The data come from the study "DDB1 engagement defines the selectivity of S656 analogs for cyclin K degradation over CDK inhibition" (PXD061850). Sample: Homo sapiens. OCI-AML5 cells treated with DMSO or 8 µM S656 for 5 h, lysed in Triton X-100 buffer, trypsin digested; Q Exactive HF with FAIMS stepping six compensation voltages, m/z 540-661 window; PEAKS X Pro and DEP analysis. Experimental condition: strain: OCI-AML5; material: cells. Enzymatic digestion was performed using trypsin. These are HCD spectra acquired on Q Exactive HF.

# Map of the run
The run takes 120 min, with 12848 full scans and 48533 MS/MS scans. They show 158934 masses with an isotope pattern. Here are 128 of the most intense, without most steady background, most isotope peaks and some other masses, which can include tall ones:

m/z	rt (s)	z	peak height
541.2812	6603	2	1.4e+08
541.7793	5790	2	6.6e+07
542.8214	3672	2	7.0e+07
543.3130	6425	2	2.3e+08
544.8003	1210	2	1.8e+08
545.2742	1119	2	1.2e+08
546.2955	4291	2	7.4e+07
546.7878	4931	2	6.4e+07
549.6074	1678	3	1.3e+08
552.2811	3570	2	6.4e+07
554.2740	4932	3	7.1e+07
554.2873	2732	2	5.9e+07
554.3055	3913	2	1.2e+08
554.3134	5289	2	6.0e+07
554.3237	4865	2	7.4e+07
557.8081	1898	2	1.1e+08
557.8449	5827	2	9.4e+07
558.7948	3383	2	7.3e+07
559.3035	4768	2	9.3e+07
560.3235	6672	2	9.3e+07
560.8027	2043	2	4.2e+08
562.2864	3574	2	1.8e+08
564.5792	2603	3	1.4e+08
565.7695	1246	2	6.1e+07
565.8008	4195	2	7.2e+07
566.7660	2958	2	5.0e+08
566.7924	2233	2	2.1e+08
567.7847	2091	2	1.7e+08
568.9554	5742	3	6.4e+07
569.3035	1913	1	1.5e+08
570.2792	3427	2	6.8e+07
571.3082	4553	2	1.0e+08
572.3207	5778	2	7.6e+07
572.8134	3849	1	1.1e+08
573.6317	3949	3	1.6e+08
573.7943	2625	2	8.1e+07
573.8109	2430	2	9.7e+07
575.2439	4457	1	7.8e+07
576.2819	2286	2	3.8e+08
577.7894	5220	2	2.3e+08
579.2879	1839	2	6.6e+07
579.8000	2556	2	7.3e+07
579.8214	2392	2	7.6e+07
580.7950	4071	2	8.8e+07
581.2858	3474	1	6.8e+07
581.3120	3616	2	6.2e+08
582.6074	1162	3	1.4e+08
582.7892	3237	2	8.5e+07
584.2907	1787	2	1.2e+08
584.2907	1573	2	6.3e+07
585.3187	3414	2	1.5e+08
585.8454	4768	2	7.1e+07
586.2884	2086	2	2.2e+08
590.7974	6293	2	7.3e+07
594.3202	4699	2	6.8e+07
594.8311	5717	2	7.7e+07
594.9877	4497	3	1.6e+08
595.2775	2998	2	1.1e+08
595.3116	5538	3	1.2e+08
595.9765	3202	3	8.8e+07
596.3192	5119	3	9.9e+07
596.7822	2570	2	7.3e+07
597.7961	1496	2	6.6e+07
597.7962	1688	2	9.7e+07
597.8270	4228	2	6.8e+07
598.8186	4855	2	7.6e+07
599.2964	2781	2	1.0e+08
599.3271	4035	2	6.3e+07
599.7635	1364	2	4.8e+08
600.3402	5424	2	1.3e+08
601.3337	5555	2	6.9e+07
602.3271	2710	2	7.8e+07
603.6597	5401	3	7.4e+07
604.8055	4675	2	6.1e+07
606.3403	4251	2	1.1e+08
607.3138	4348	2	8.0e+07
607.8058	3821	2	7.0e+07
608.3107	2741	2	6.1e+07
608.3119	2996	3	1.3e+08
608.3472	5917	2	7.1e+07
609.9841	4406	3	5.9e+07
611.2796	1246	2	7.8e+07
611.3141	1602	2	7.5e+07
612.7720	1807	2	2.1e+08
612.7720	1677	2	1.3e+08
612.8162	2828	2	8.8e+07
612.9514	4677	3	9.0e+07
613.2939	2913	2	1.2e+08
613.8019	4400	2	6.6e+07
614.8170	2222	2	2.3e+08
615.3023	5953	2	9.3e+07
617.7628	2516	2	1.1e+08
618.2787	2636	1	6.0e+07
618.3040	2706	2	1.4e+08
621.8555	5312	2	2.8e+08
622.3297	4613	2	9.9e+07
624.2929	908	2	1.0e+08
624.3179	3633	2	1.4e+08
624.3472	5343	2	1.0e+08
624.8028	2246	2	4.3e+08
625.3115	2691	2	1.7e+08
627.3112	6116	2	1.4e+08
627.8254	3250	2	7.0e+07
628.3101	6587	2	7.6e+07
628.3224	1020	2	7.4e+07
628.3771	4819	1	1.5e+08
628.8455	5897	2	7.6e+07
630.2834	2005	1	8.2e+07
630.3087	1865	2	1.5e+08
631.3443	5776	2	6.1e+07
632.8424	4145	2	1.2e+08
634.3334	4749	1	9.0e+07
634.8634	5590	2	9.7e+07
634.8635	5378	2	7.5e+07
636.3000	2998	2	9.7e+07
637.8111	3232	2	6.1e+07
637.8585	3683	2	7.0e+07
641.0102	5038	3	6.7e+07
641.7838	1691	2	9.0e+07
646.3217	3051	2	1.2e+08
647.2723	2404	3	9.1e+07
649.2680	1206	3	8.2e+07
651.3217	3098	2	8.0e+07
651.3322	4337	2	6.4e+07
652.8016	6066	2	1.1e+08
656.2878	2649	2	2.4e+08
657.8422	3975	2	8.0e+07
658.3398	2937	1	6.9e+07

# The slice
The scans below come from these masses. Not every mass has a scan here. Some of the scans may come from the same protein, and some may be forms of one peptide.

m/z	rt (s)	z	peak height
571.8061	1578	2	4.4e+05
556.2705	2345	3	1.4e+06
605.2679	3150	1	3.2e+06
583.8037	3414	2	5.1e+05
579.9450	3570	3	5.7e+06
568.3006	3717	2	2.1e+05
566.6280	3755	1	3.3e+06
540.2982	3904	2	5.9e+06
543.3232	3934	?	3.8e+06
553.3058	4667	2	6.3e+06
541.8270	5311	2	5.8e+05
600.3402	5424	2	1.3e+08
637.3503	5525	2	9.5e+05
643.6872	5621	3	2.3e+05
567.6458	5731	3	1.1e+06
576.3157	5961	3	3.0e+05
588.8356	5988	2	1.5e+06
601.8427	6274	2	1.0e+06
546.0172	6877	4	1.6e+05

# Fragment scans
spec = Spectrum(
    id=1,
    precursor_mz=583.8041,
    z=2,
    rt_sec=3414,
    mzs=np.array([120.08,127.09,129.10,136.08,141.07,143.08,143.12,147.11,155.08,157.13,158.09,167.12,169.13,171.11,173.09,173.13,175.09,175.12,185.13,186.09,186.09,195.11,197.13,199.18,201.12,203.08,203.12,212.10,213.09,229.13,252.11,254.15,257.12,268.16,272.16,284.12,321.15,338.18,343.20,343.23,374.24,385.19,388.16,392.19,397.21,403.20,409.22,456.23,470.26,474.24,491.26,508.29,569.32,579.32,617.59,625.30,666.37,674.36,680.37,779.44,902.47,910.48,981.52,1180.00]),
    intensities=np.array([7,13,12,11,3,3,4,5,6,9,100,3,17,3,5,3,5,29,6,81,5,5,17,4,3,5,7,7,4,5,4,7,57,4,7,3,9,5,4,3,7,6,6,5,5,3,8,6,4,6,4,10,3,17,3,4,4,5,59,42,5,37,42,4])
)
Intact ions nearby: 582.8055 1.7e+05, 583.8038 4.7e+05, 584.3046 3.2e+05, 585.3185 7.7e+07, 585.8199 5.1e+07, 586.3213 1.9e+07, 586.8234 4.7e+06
Ions assigned: 136.08 is immonium Y, 143.08 is internal AA, 143.12 is internal AV-CO, 155.08 is internal TA-H2O, 158.09 is a2, 171.11 is internal AV, 173.09 is internal TA, 173.13 is internal VT-CO, 175.09 is internal AM-CO, 175.12 is y1, 186.09 is b2, 201.12 is internal VT, 203.08 is internal AM, 229.13 is a3, 254.15 is internal VTA-H2O, 257.12 is b3, 272.16 is internal VTA, 321.15 is y2-NH3, 338.18 is y2, 343.20 is internal TAVA, 388.16 is b4, 392.19 is y3-NH3, 403.20 is internal AMVT, 409.22 is y3, 491.26 is y9^2, 508.29 is y4, 579.32 is y5, 680.37 is y6, 779.44 is y7, 910.48 is y8, 981.52 is y9
Putative IDs:
  [Carbamidomethyl]-GAAMVTAVAYR (confidence 70%)
From: Hexokinase-2 (HK2, P52789) (or a close relative), if the peptide is right

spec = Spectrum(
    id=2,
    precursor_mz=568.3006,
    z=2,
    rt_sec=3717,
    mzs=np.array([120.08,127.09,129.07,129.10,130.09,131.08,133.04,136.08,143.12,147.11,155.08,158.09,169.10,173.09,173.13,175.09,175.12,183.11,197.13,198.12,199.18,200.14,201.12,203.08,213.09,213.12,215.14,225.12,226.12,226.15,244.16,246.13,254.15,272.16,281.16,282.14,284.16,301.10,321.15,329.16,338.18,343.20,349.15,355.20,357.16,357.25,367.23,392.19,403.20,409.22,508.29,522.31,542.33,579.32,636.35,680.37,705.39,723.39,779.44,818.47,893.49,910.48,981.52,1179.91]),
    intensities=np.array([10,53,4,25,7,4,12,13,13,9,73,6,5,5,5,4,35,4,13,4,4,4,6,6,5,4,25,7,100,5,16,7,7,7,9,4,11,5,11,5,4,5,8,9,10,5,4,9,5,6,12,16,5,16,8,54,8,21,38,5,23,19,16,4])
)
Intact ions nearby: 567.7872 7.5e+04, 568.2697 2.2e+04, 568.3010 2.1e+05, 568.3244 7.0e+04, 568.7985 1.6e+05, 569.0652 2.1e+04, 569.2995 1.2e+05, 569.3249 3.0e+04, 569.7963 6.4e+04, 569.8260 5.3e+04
Ions assigned: 127.09 is a2, 136.08 is immonium Y, 155.08 is b2, 158.09 is y1-NH3, 173.09 is internal TA, 173.13 is internal VT-CO, 175.09 is internal AM-CO, 175.12 is y1, 183.11 is internal VT-H2O, 198.12 is a3, 201.12 is internal VT, 203.08 is internal AM, 226.12 is b3, 254.15 is internal VTA-H2O, 272.16 is internal VTA, 321.15 is y2-NH3, 329.16 is a4, 338.18 is y2, 343.20 is internal TAVA, 357.16 is b4, 392.19 is y3-NH3, 403.20 is internal AMVT, 409.22 is y3, 508.29 is y4, 579.32 is y5, 680.37 is y6, 779.44 is y7, 910.48 is y8, 981.52 is y9
Putative IDs:
  [Delta:H(2)C(2)]-GAAMVTAVAYR (confidence 85%)
From: Hexokinase-2 (HK2, P52789) (or a close relative)

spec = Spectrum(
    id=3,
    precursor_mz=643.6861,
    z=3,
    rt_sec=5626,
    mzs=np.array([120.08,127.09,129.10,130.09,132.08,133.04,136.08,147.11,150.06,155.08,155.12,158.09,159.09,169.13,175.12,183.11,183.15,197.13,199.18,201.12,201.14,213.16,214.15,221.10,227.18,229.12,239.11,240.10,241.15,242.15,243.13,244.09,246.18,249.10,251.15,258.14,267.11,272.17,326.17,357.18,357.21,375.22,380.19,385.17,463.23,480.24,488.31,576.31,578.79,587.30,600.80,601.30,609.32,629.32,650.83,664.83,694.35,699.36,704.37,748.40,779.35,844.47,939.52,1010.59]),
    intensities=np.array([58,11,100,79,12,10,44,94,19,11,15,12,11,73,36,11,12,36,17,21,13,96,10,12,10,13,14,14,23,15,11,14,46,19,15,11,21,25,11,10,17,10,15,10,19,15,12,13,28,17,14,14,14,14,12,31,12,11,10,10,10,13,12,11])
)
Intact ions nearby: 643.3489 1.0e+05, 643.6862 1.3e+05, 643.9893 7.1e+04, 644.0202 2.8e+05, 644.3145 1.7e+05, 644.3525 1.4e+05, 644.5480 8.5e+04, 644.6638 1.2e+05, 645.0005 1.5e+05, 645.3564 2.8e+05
Ions assigned: 129.10 is y1-H2O, 130.09 is y1-NH3, 147.11 is y1, 213.16 is a2, 241.15 is b2, 246.18 is y2, 357.18 is internal DQL, 357.21 is y3-H2O, 375.22 is y3, 380.19 is internal LEH, 488.31 is y4, 600.80 is b10^2, 601.30 is b10^2 13C, 664.83 is b11^2, 748.40 is b6, 844.47 is y7
Putative IDs:
  [Delta:H(2)C(2)]-TLEHLQLSHDQLLEVK (confidence 50%)
From: Hexokinase-2 (HK2, P52789), if the peptide is right

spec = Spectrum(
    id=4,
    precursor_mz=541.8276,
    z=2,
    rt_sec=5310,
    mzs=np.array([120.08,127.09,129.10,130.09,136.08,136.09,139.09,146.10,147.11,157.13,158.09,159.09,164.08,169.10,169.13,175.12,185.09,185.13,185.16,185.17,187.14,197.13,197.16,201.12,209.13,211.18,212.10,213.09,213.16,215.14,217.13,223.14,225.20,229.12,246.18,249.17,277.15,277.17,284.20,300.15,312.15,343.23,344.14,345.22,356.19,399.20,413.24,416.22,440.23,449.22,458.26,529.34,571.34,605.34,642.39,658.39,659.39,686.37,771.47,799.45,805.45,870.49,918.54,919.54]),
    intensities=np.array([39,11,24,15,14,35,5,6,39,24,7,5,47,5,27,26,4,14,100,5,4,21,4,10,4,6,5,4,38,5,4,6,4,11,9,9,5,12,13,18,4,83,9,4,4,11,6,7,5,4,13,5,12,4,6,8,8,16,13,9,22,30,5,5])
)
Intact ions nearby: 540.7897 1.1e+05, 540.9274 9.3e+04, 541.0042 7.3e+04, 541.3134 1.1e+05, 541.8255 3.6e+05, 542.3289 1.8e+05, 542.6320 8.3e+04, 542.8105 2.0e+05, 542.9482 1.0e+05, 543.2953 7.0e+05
Ions assigned: 129.10 is y1-H2O, 130.09 is y1-NH3, 147.11 is y1, 157.13 is internal IA-CO, 169.13 is internal PV-CO, 185.09 is internal DP-CO, 185.13 is internal IA, 185.16 is a2, 197.13 is internal PV, 201.12 is internal ID-CO, 213.09 is internal DP, 213.16 is b2, 229.12 is internal ID, 246.18 is y2, 284.20 is b3, 300.15 is internal AID, 312.15 is internal DPV, 343.23 is y3, 344.14 is internal DID, 413.24 is internal IAID, 458.26 is y4, 571.34 is y5, 686.37 is y6, 799.45 is y7, 870.49 is y8
Putative IDs:
  VIAIDIDPVK (confidence 99%)
From: Trimethylguanosine synthase (TGS1, Q96RS0)

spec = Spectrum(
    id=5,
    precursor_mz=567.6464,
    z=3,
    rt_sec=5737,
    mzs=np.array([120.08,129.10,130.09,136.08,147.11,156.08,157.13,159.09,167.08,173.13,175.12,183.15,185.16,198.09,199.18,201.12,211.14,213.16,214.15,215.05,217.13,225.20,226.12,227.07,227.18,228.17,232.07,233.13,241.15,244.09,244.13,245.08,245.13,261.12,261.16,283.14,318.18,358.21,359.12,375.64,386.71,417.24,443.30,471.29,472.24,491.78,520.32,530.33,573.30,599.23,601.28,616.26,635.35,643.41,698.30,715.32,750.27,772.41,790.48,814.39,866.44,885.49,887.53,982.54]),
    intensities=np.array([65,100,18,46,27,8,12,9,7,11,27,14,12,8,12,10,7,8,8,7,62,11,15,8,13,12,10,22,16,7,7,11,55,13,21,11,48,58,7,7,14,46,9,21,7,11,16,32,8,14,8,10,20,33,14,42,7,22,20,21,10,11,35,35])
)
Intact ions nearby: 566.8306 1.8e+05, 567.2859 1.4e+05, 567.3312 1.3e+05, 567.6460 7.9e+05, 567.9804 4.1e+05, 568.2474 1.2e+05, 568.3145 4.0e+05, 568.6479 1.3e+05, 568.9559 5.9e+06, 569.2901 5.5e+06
Ions assigned: 120.08 is immonium F, 129.10 is y1-H2O, 130.09 is y1-NH3, 147.11 is y1, 211.14 is b2-NH3, 228.17 is b2, 244.13 is y2-NH3, 261.16 is y2, 318.18 is y3, 358.21 is internal PFL, 359.12 is internal DEN, 417.24 is y4, 471.29 is internal PFLL, 472.24 is b4, 530.33 is y5, 601.28 is b5, 643.41 is y6, 698.30 is b6-NH3, 715.32 is b6, 790.48 is y7, 814.39 is b7, 887.53 is y8
Putative IDs:
  VKEDENVPFLLVGNK (confidence 99%)
From: Ras-related protein Ral-A (RALA, P11233)

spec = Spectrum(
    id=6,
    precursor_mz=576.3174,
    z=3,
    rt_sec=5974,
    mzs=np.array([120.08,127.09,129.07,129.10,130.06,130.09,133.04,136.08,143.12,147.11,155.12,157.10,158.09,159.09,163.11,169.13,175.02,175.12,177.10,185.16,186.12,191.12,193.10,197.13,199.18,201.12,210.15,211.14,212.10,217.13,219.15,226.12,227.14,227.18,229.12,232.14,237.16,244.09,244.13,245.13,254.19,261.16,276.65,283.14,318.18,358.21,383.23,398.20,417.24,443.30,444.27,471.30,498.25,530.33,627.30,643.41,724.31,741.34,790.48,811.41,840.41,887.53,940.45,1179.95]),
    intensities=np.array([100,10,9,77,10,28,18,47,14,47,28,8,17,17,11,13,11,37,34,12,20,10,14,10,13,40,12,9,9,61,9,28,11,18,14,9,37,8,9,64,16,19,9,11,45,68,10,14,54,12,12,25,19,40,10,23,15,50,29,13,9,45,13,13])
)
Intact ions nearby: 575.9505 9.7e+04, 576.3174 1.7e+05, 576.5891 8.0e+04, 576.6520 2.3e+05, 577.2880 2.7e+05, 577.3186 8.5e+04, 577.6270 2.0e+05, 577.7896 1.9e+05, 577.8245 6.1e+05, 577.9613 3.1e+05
Relative to scan 5, the neutral mass is about 26.01 Da heavier. Recurring here: scan 5's y1, y3, y4, y5, y6, y7 and y8. Shifted by that mass: that scan's b2 to 254.19, b4 to 498.25, b5 to 627.30, b6 to 741.34, b7 to 840.41.
Ions assigned: 120.08 is immonium F, 129.10 is y1-H2O, 130.09 is y1-NH3, 147.11 is y1, 157.10 is internal VG, 169.13 is internal VP-CO, 197.13 is internal VP, 199.18 is internal LL-CO, 217.13 is internal PF-CO, 227.18 is internal LL, 237.16 is b2-NH3, 244.09 is internal EN, 244.13 is y2-NH3, 245.13 is internal PF, 254.19 is b2, 261.16 is internal FL, 318.18 is y3, 358.21 is internal PFL, 383.23 is b3, 417.24 is y4, 444.27 is y8^2, 471.30 is internal PFLL, 498.25 is b4, 530.33 is y5, 627.30 is b5, 643.41 is y6, 724.31 is b6-NH3, 741.34 is b6, 790.48 is y7, 840.41 is b7, 887.53 is y8
Putative IDs:
  [Delta:H(2)C(2)]-VKEDENVPFLLVGNK (confidence 85%)
From: Ras-related protein Ral-A (RALA, P11233)

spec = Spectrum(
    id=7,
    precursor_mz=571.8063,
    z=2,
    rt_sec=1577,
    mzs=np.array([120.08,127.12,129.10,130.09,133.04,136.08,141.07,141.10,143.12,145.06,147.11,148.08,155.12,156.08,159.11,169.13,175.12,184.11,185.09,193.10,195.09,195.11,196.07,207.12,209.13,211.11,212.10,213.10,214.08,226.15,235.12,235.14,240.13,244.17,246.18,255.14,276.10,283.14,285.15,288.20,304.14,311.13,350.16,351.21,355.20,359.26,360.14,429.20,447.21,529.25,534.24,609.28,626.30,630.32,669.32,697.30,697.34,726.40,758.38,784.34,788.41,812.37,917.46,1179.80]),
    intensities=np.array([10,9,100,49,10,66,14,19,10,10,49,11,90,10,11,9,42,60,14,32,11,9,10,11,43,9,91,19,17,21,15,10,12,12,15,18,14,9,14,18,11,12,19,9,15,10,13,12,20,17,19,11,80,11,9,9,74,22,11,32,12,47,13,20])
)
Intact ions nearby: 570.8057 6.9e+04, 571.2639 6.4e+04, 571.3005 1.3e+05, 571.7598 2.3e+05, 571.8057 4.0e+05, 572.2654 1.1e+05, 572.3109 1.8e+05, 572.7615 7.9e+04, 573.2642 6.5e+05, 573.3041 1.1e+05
Ions assigned: 129.10 is y1-H2O, 130.09 is y1-NH3, 147.11 is y1, 209.13 is b2-NH3, 226.15 is b2, 246.18 is y2, 355.20 is b3, 359.26 is y3, 669.32 is b6, 784.34 is b7, 788.41 is y7, 917.46 is y8
Putative IDs:
  [Delta:H(2)C(2)]-AKEAQDDLVK (confidence 85%)
From: Ezrin (EZR, P15311)

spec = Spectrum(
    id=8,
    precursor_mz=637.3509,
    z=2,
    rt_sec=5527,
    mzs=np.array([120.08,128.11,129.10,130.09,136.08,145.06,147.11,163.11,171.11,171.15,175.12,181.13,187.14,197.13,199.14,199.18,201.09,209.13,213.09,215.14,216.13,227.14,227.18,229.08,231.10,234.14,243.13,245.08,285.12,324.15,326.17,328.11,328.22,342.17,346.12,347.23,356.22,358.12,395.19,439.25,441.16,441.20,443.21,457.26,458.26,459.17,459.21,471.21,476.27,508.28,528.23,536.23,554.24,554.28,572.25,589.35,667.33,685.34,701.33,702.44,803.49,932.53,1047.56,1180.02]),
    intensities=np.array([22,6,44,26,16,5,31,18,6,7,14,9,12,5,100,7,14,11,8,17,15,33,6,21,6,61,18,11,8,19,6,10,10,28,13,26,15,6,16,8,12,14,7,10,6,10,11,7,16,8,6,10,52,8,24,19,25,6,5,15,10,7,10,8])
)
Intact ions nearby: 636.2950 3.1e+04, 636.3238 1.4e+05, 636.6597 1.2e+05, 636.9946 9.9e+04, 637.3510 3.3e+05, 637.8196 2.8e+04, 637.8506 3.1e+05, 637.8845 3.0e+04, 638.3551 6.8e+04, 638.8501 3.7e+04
Ions assigned: 129.10 is y1-H2O, 130.09 is y1-NH3, 147.11 is y1, 187.14 is internal TL-CO, 197.13 is internal TL-H2O, 199.14 is a2, 199.18 is internal LL-CO, 209.13 is b2-H2O, 213.09 is internal ET-H2O, 215.14 is internal TL, 216.13 is y2-H2O, 227.14 is b2, 227.18 is internal LL, 231.10 is internal ET, 234.14 is y2, 243.13 is internal LE, 245.08 is internal DE, 324.15 is b3-H2O, 328.11 is internal DET-H2O, 328.22 is internal TLL, 342.17 is b3, 346.12 is internal DET, 347.23 is y3, 356.22 is internal LLE, 443.21 is a4, 457.26 is internal ETLL, 458.26 is y4-H2O, 459.21 is internal DETL, 471.21 is b4, 476.27 is y4, 554.24 is b5-H2O, 572.25 is b5, 589.35 is y5, 667.33 is b6-H2O, 685.34 is b6, 702.44 is y6, 803.49 is y7, 932.53 is y8, 1047.56 is y9
Putative IDs:
  [Delta:H(2)C(2)]-LSDETLLEISK (confidence 90%)
From: Hexokinase-2 (HK2, P52789)

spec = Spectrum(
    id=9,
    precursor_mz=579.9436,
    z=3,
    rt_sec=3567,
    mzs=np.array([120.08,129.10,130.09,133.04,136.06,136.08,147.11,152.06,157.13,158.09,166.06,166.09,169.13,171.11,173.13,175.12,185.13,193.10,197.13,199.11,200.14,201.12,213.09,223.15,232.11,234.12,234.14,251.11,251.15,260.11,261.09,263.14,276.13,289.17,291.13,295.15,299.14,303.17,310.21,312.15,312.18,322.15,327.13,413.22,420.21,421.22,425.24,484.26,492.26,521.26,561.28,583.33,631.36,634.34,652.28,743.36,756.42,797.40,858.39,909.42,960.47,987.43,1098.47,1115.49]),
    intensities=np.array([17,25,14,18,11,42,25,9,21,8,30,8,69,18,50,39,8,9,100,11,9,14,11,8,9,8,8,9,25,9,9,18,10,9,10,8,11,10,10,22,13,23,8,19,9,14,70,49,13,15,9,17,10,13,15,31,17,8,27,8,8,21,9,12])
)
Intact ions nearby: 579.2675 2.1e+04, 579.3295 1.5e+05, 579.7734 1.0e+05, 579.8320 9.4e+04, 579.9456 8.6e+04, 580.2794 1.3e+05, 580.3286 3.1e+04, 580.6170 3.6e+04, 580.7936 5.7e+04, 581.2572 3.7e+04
Ions assigned: 133.04 is immonium C(cam), 158.09 is y1-NH3, 169.13 is a2, 171.11 is internal GL, 175.12 is y1, 197.13 is b2, 199.11 is internal PT, 213.09 is internal DP, 232.11 is internal C[Carbamidomethyl]V-CO, 234.12 is y4-NH3^2, 260.11 is internal C[Carbamidomethyl]V, 295.15 is y2-NH3, 310.21 is b3, 312.18 is y2, 413.22 is y3, 425.24 is b4, 484.26 is y4, 583.33 is y5, 743.36 is y6, 858.39 is y7, 987.43 is y8, 1098.47 is y9-NH3, 1115.49 is y9
Putative IDs:
  [Delta:H(2)C(2)]-LGLDPTQEDC[Carbamidomethyl]VATHR (confidence 90%)
From: Hexokinase-2 (HK2, P52789)

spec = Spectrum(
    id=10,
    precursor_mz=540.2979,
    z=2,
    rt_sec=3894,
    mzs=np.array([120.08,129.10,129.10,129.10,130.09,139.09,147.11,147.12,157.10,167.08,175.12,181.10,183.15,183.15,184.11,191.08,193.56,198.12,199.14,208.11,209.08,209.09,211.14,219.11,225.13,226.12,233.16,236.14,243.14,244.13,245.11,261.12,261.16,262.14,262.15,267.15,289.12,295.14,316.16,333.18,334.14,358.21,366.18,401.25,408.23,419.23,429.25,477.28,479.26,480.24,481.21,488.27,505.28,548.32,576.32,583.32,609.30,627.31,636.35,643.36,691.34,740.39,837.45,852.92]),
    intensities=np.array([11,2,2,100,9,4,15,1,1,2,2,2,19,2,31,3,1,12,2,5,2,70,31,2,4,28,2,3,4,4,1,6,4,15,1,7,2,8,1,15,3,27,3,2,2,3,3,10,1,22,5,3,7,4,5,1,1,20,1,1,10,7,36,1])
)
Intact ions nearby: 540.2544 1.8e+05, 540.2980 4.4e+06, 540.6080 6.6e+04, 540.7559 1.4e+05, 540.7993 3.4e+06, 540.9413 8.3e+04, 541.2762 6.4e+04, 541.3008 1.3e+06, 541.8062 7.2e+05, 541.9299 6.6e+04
Ions assigned: 120.08 is immonium F, 129.10 is y1-H2O, 130.09 is y1-NH3, 147.11 is y1, 225.13 is b2-H2O, 226.12 is b2-NH3, 243.14 is b2, 244.13 is y2-H2O, 245.11 is y2-NH3, 262.14 is y2, 333.18 is y3, 334.14 is internal FAD, 358.21 is internal PLF, 366.18 is internal FFA, 408.23 is internal LFF, 419.23 is y7^2, 479.26 is internal LFFA, 480.24 is y4, 481.21 is internal FFAD, 505.28 is internal PLFF, 576.32 is internal PLFFA, 583.32 is b5-NH3, 609.30 is y5-H2O, 627.31 is y5, 691.34 is internal PLFFAD, 740.39 is y6, 837.45 is y7
Putative IDs:
  NKPLFFADK (confidence 99%)
From: Annexin A6 (ANXA6, P08133)

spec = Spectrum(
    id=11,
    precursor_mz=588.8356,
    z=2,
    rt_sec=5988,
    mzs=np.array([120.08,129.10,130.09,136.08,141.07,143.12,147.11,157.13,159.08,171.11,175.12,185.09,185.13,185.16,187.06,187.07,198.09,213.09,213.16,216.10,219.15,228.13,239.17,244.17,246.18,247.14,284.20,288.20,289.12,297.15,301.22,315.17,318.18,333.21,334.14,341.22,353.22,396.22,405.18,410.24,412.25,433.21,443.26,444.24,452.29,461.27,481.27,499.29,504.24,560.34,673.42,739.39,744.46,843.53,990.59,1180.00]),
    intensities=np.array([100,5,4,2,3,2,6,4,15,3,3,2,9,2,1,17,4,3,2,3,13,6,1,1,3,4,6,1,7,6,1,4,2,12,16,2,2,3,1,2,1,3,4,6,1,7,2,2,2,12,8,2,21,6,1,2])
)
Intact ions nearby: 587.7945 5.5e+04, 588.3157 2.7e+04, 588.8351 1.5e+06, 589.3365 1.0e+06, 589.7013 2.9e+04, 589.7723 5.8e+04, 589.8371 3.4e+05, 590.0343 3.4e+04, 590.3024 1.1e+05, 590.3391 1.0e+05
Ions assigned: 120.08 is immonium F, 129.10 is y1-H2O, 130.09 is y1-NH3, 143.12 is internal VA-CO, 147.11 is y1, 157.13 is internal AI-CO, 159.08 is a2, 171.11 is internal VA, 185.13 is internal AI, 185.16 is internal IV-CO, 187.07 is b2, 198.09 is internal QS-H2O, 213.16 is internal IV, 216.10 is internal QS, 219.15 is internal FV-CO, 228.13 is internal VQ, 246.18 is y2, 247.14 is internal FV, 284.20 is internal VAI, 297.15 is internal VQS-H2O, 315.17 is internal VQS, 318.18 is internal AFV, 333.21 is y3, 334.14 is b3, 341.22 is internal IVQ, 412.25 is internal AIVQ, 433.21 is b4, 443.26 is y4-H2O, 444.24 is y4-NH3, 461.27 is y4, 504.24 is b5, 560.34 is y5, 673.42 is y6, 744.46 is y7, 843.53 is y8, 990.59 is y9
Putative IDs:
  DAFVAIVQSVK (confidence 99%)
From: Annexin A6 (ANXA6, P08133)

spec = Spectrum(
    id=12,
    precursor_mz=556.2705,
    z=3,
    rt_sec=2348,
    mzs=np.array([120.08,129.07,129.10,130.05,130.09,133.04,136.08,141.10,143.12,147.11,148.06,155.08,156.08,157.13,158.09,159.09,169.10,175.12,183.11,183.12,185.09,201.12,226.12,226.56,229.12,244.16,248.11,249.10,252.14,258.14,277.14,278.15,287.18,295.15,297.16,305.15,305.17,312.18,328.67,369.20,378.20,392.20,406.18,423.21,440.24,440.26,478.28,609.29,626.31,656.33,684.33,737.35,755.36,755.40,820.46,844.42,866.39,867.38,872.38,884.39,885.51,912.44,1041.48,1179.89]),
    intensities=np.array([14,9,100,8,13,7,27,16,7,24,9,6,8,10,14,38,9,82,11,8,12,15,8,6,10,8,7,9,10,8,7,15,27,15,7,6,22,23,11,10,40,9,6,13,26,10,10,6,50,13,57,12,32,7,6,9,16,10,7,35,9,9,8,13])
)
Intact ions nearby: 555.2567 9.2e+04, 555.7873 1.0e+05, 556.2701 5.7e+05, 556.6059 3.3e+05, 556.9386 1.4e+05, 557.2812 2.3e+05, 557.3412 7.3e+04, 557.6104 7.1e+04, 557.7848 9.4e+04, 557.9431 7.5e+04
Ions assigned: 158.09 is y1-NH3, 159.09 is immonium W, 175.12 is y1, 183.12 is b1, 201.12 is internal EV-CO, 229.12 is internal EV, 258.14 is internal KE, 278.15 is b4^2, 295.15 is y2-NH3, 305.15 is y4-NH3^2, 312.18 is y2, 392.20 is b6^2, 423.21 is y3-NH3, 440.24 is y3, 440.26 is b3, 609.29 is y4-NH3, 626.31 is y4, 656.33 is a5, 684.33 is b5, 737.35 is y5-H2O, 755.36 is y5, 866.39 is y6-H2O, 884.39 is y6, 912.44 is b7, 1041.48 is b8
Putative IDs:
  [Delta:H(2)C(2)]-RKEDEVEEWQHR (confidence 85%)
From: Ezrin (EZR, P15311)

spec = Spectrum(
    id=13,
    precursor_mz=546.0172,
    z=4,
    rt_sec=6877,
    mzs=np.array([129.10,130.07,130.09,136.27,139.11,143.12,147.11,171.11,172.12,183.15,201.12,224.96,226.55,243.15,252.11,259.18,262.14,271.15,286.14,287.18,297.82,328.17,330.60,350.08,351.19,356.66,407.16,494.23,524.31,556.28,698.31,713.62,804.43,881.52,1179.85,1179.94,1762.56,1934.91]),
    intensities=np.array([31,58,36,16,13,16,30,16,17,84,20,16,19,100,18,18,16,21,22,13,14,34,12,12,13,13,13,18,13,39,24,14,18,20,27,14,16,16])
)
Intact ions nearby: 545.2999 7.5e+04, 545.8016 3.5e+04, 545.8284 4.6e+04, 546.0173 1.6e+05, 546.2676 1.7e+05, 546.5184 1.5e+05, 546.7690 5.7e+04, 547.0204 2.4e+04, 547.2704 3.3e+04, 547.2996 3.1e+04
Ions assigned: 129.10 is y1-H2O, 130.09 is y1-NH3, 147.11 is y1, 243.15 is a2, 252.11 is internal GGH, 262.14 is y2, 271.15 is b2, 286.14 is internal GLD, 328.17 is b3, 494.23 is y4, 556.28 is b5, 698.31 is y6
Putative IDs:
  [Delta:H(2)C(2)]-IMGLDLPDGGHLTHGFMTDK (confidence 40%)
From: Serine hydroxymethyltransferase, cytosolic (SHMT1, P34896), if the peptide is right

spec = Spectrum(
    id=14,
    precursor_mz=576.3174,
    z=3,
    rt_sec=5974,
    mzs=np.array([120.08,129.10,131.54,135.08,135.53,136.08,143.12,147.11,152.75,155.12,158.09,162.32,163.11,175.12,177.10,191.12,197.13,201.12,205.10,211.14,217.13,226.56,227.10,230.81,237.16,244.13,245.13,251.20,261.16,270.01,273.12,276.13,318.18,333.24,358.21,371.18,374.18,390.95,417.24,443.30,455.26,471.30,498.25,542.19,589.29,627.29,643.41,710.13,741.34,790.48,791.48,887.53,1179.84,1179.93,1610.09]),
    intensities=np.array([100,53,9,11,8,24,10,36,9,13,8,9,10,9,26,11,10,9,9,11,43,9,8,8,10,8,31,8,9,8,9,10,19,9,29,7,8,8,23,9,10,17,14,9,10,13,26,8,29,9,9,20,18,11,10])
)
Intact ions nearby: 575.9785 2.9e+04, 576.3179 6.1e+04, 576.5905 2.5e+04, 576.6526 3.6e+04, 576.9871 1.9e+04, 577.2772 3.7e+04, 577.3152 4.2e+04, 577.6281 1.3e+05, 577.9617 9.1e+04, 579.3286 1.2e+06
Same precursor as scan 6 and at about the same time. Shared peaks include that scan's b5, b6, y1, y3, y4, y6, y7 and y8.
Ions assigned: 120.08 is immonium F, 129.10 is y1-H2O, 147.11 is y1, 237.16 is b2-NH3, 244.13 is y2-NH3, 261.16 is y2, 318.18 is y3, 358.21 is internal PFL, 371.18 is b6^2, 417.24 is y4, 471.30 is internal PFLL, 498.25 is b4, 627.29 is b5, 643.41 is y6, 741.34 is b6, 790.48 is y7, 887.53 is y8
Putative IDs:
  [Delta:H(2)C(2)]-VKEDENVPFLLVGNK (confidence 90%)
From: Ras-related protein Ral-A (RALA, P11233)

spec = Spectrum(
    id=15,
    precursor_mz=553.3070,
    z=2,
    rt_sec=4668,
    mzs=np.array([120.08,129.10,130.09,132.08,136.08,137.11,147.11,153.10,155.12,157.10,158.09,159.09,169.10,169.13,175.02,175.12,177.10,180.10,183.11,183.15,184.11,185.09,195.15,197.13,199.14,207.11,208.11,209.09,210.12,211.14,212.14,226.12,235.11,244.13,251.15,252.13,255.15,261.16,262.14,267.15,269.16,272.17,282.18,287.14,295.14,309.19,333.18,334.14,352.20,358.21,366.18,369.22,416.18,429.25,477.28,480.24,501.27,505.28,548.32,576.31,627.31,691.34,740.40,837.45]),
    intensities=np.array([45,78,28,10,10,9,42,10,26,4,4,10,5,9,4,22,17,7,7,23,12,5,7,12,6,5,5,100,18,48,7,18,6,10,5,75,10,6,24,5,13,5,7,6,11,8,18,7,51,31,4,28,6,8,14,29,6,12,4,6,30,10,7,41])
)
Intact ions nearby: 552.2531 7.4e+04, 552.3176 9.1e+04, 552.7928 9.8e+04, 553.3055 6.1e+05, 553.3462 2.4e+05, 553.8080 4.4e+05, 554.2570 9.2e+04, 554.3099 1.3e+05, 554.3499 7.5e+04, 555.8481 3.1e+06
Relative to scan 10, the neutral mass is about 26.02 Da heavier. The peaks in common include that scan's y1, y2, y3, y4, y5, y6 and y7. Shifted by that mass: scan 10's b2 to 269.16.
Ions assigned: 120.08 is immonium F, 129.10 is y1-H2O, 130.09 is y1-NH3, 147.11 is y1, 244.13 is y2-H2O, 251.15 is b2-H2O, 252.13 is b2-NH3, 262.14 is y2, 269.16 is b2, 333.18 is y3, 334.14 is internal FAD, 358.21 is internal PLF, 366.18 is internal FFA, 480.24 is y4, 505.28 is internal PLFF, 576.31 is internal PLFFA, 627.31 is y5, 691.34 is internal PLFFAD, 740.40 is y6, 837.45 is y7
Putative IDs:
  [Delta:H(2)C(2)]-NKPLFFADK (confidence 85%)
From: Annexin A6 (ANXA6, P08133)

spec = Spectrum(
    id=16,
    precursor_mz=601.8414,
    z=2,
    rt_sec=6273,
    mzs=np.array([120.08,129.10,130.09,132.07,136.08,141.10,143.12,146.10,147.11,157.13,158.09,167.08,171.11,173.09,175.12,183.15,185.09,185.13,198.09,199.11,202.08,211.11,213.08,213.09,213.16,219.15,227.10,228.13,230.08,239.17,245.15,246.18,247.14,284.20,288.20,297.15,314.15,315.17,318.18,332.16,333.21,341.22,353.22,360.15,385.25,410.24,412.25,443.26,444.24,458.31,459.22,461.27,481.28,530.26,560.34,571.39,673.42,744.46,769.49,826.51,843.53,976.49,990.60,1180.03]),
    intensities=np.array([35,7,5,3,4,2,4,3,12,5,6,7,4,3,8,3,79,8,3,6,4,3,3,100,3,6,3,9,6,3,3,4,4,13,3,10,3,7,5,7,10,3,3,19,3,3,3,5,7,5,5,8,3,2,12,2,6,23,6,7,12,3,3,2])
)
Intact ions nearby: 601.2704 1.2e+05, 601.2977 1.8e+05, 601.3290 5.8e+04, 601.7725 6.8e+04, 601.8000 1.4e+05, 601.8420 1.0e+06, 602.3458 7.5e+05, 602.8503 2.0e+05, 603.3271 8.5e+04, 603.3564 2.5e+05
Compared with scan 11, this peptide measures about 26.01 Da heavier. Shared peaks include scan 11's y2, y3, y4, y5, y6, y7, y8 and y9. Moved by the same mass: that scan's b2 to 213.09, b3 to 360.15, b4 to 459.22, b5 to 530.26.
Ions assigned: 120.08 is immonium F, 129.10 is y1-H2O, 130.09 is y1-NH3, 143.12 is internal VA-CO, 147.11 is y1, 157.13 is internal AI-CO, 171.11 is internal VA, 185.09 is a2, 185.13 is internal AI, 213.09 is b2, 213.16 is internal IV, 219.15 is internal FV-CO, 228.13 is internal VQ, 246.18 is y2, 247.14 is internal FV, 284.20 is internal VAI, 297.15 is internal VQS-H2O, 315.17 is internal VQS, 318.18 is internal AFV, 332.16 is a3, 333.21 is y3, 341.22 is internal IVQ, 360.15 is b3, 412.25 is internal AIVQ, 443.26 is y4-H2O, 444.24 is y4-NH3, 459.22 is b4, 461.27 is y4, 530.26 is b5, 560.34 is y5, 673.42 is y6, 744.46 is y7, 843.53 is y8, 990.60 is y9
Putative IDs:
  [Delta:H(2)C(2)]-DAFVAIVQSVK (confidence 85%)
From: Annexin A6 (ANXA6, P08133)

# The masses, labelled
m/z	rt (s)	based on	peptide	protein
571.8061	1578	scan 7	[Delta:H(2)C(2)]-AKEAQDDLVK	EZR
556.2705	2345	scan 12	[Delta:H(2)C(2)]-RKEDEVEEWQHR	EZR
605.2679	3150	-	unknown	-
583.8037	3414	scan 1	[Carbamidomethyl]-GAAMVTAVAYR (uncertain)	HK2 (or a close relative), if the peptide is right
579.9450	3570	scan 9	[Delta:H(2)C(2)]-LGLDPTQEDC[Carbamidomethyl]VATHR	HK2
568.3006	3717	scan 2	[Delta:H(2)C(2)]-GAAMVTAVAYR	HK2 (or a close relative)
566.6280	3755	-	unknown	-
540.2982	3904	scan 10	NKPLFFADK	ANXA6
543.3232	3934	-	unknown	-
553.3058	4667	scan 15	[Delta:H(2)C(2)]-NKPLFFADK	ANXA6
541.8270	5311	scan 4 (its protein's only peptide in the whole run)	VIAIDIDPVK	TGS1 (rests on one peptide)
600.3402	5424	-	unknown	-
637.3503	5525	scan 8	[Delta:H(2)C(2)]-LSDETLLEISK	HK2
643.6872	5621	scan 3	[Delta:H(2)C(2)]-TLEHLQLSHDQLLEVK (uncertain)	HK2, if the peptide is right
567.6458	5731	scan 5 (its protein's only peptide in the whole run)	VKEDENVPFLLVGNK	RALA (rests on one peptide)
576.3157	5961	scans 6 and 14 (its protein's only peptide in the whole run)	[Delta:H(2)C(2)]-VKEDENVPFLLVGNK	RALA (rests on one peptide)
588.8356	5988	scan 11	DAFVAIVQSVK	ANXA6
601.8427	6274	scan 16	[Delta:H(2)C(2)]-DAFVAIVQSVK	ANXA6
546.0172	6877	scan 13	[Delta:H(2)C(2)]-IMGLDLPDGGHLTHGFMTDK (only a guess)	SHMT1, if the peptide is right

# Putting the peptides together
- Scans 2, 8 and 9: 3 peptides of Hexokinase-2 (HK2, P52789). These scans cover residues 31-41, 359-373 and 452-462 of its 917 residues. 1 of the peptides could also come from a close relative. Scans 1 and 3 may belong here too.
- Scans 7 and 12: 2 peptides of Ezrin (EZR, P15311). These scans cover residues 437-458 of its 586 residues.
- Scans 10, 11, 15 and 16: 2 peptides of Annexin A6 (ANXA6, P08133). These scans cover residues 588-607 of its 673 residues.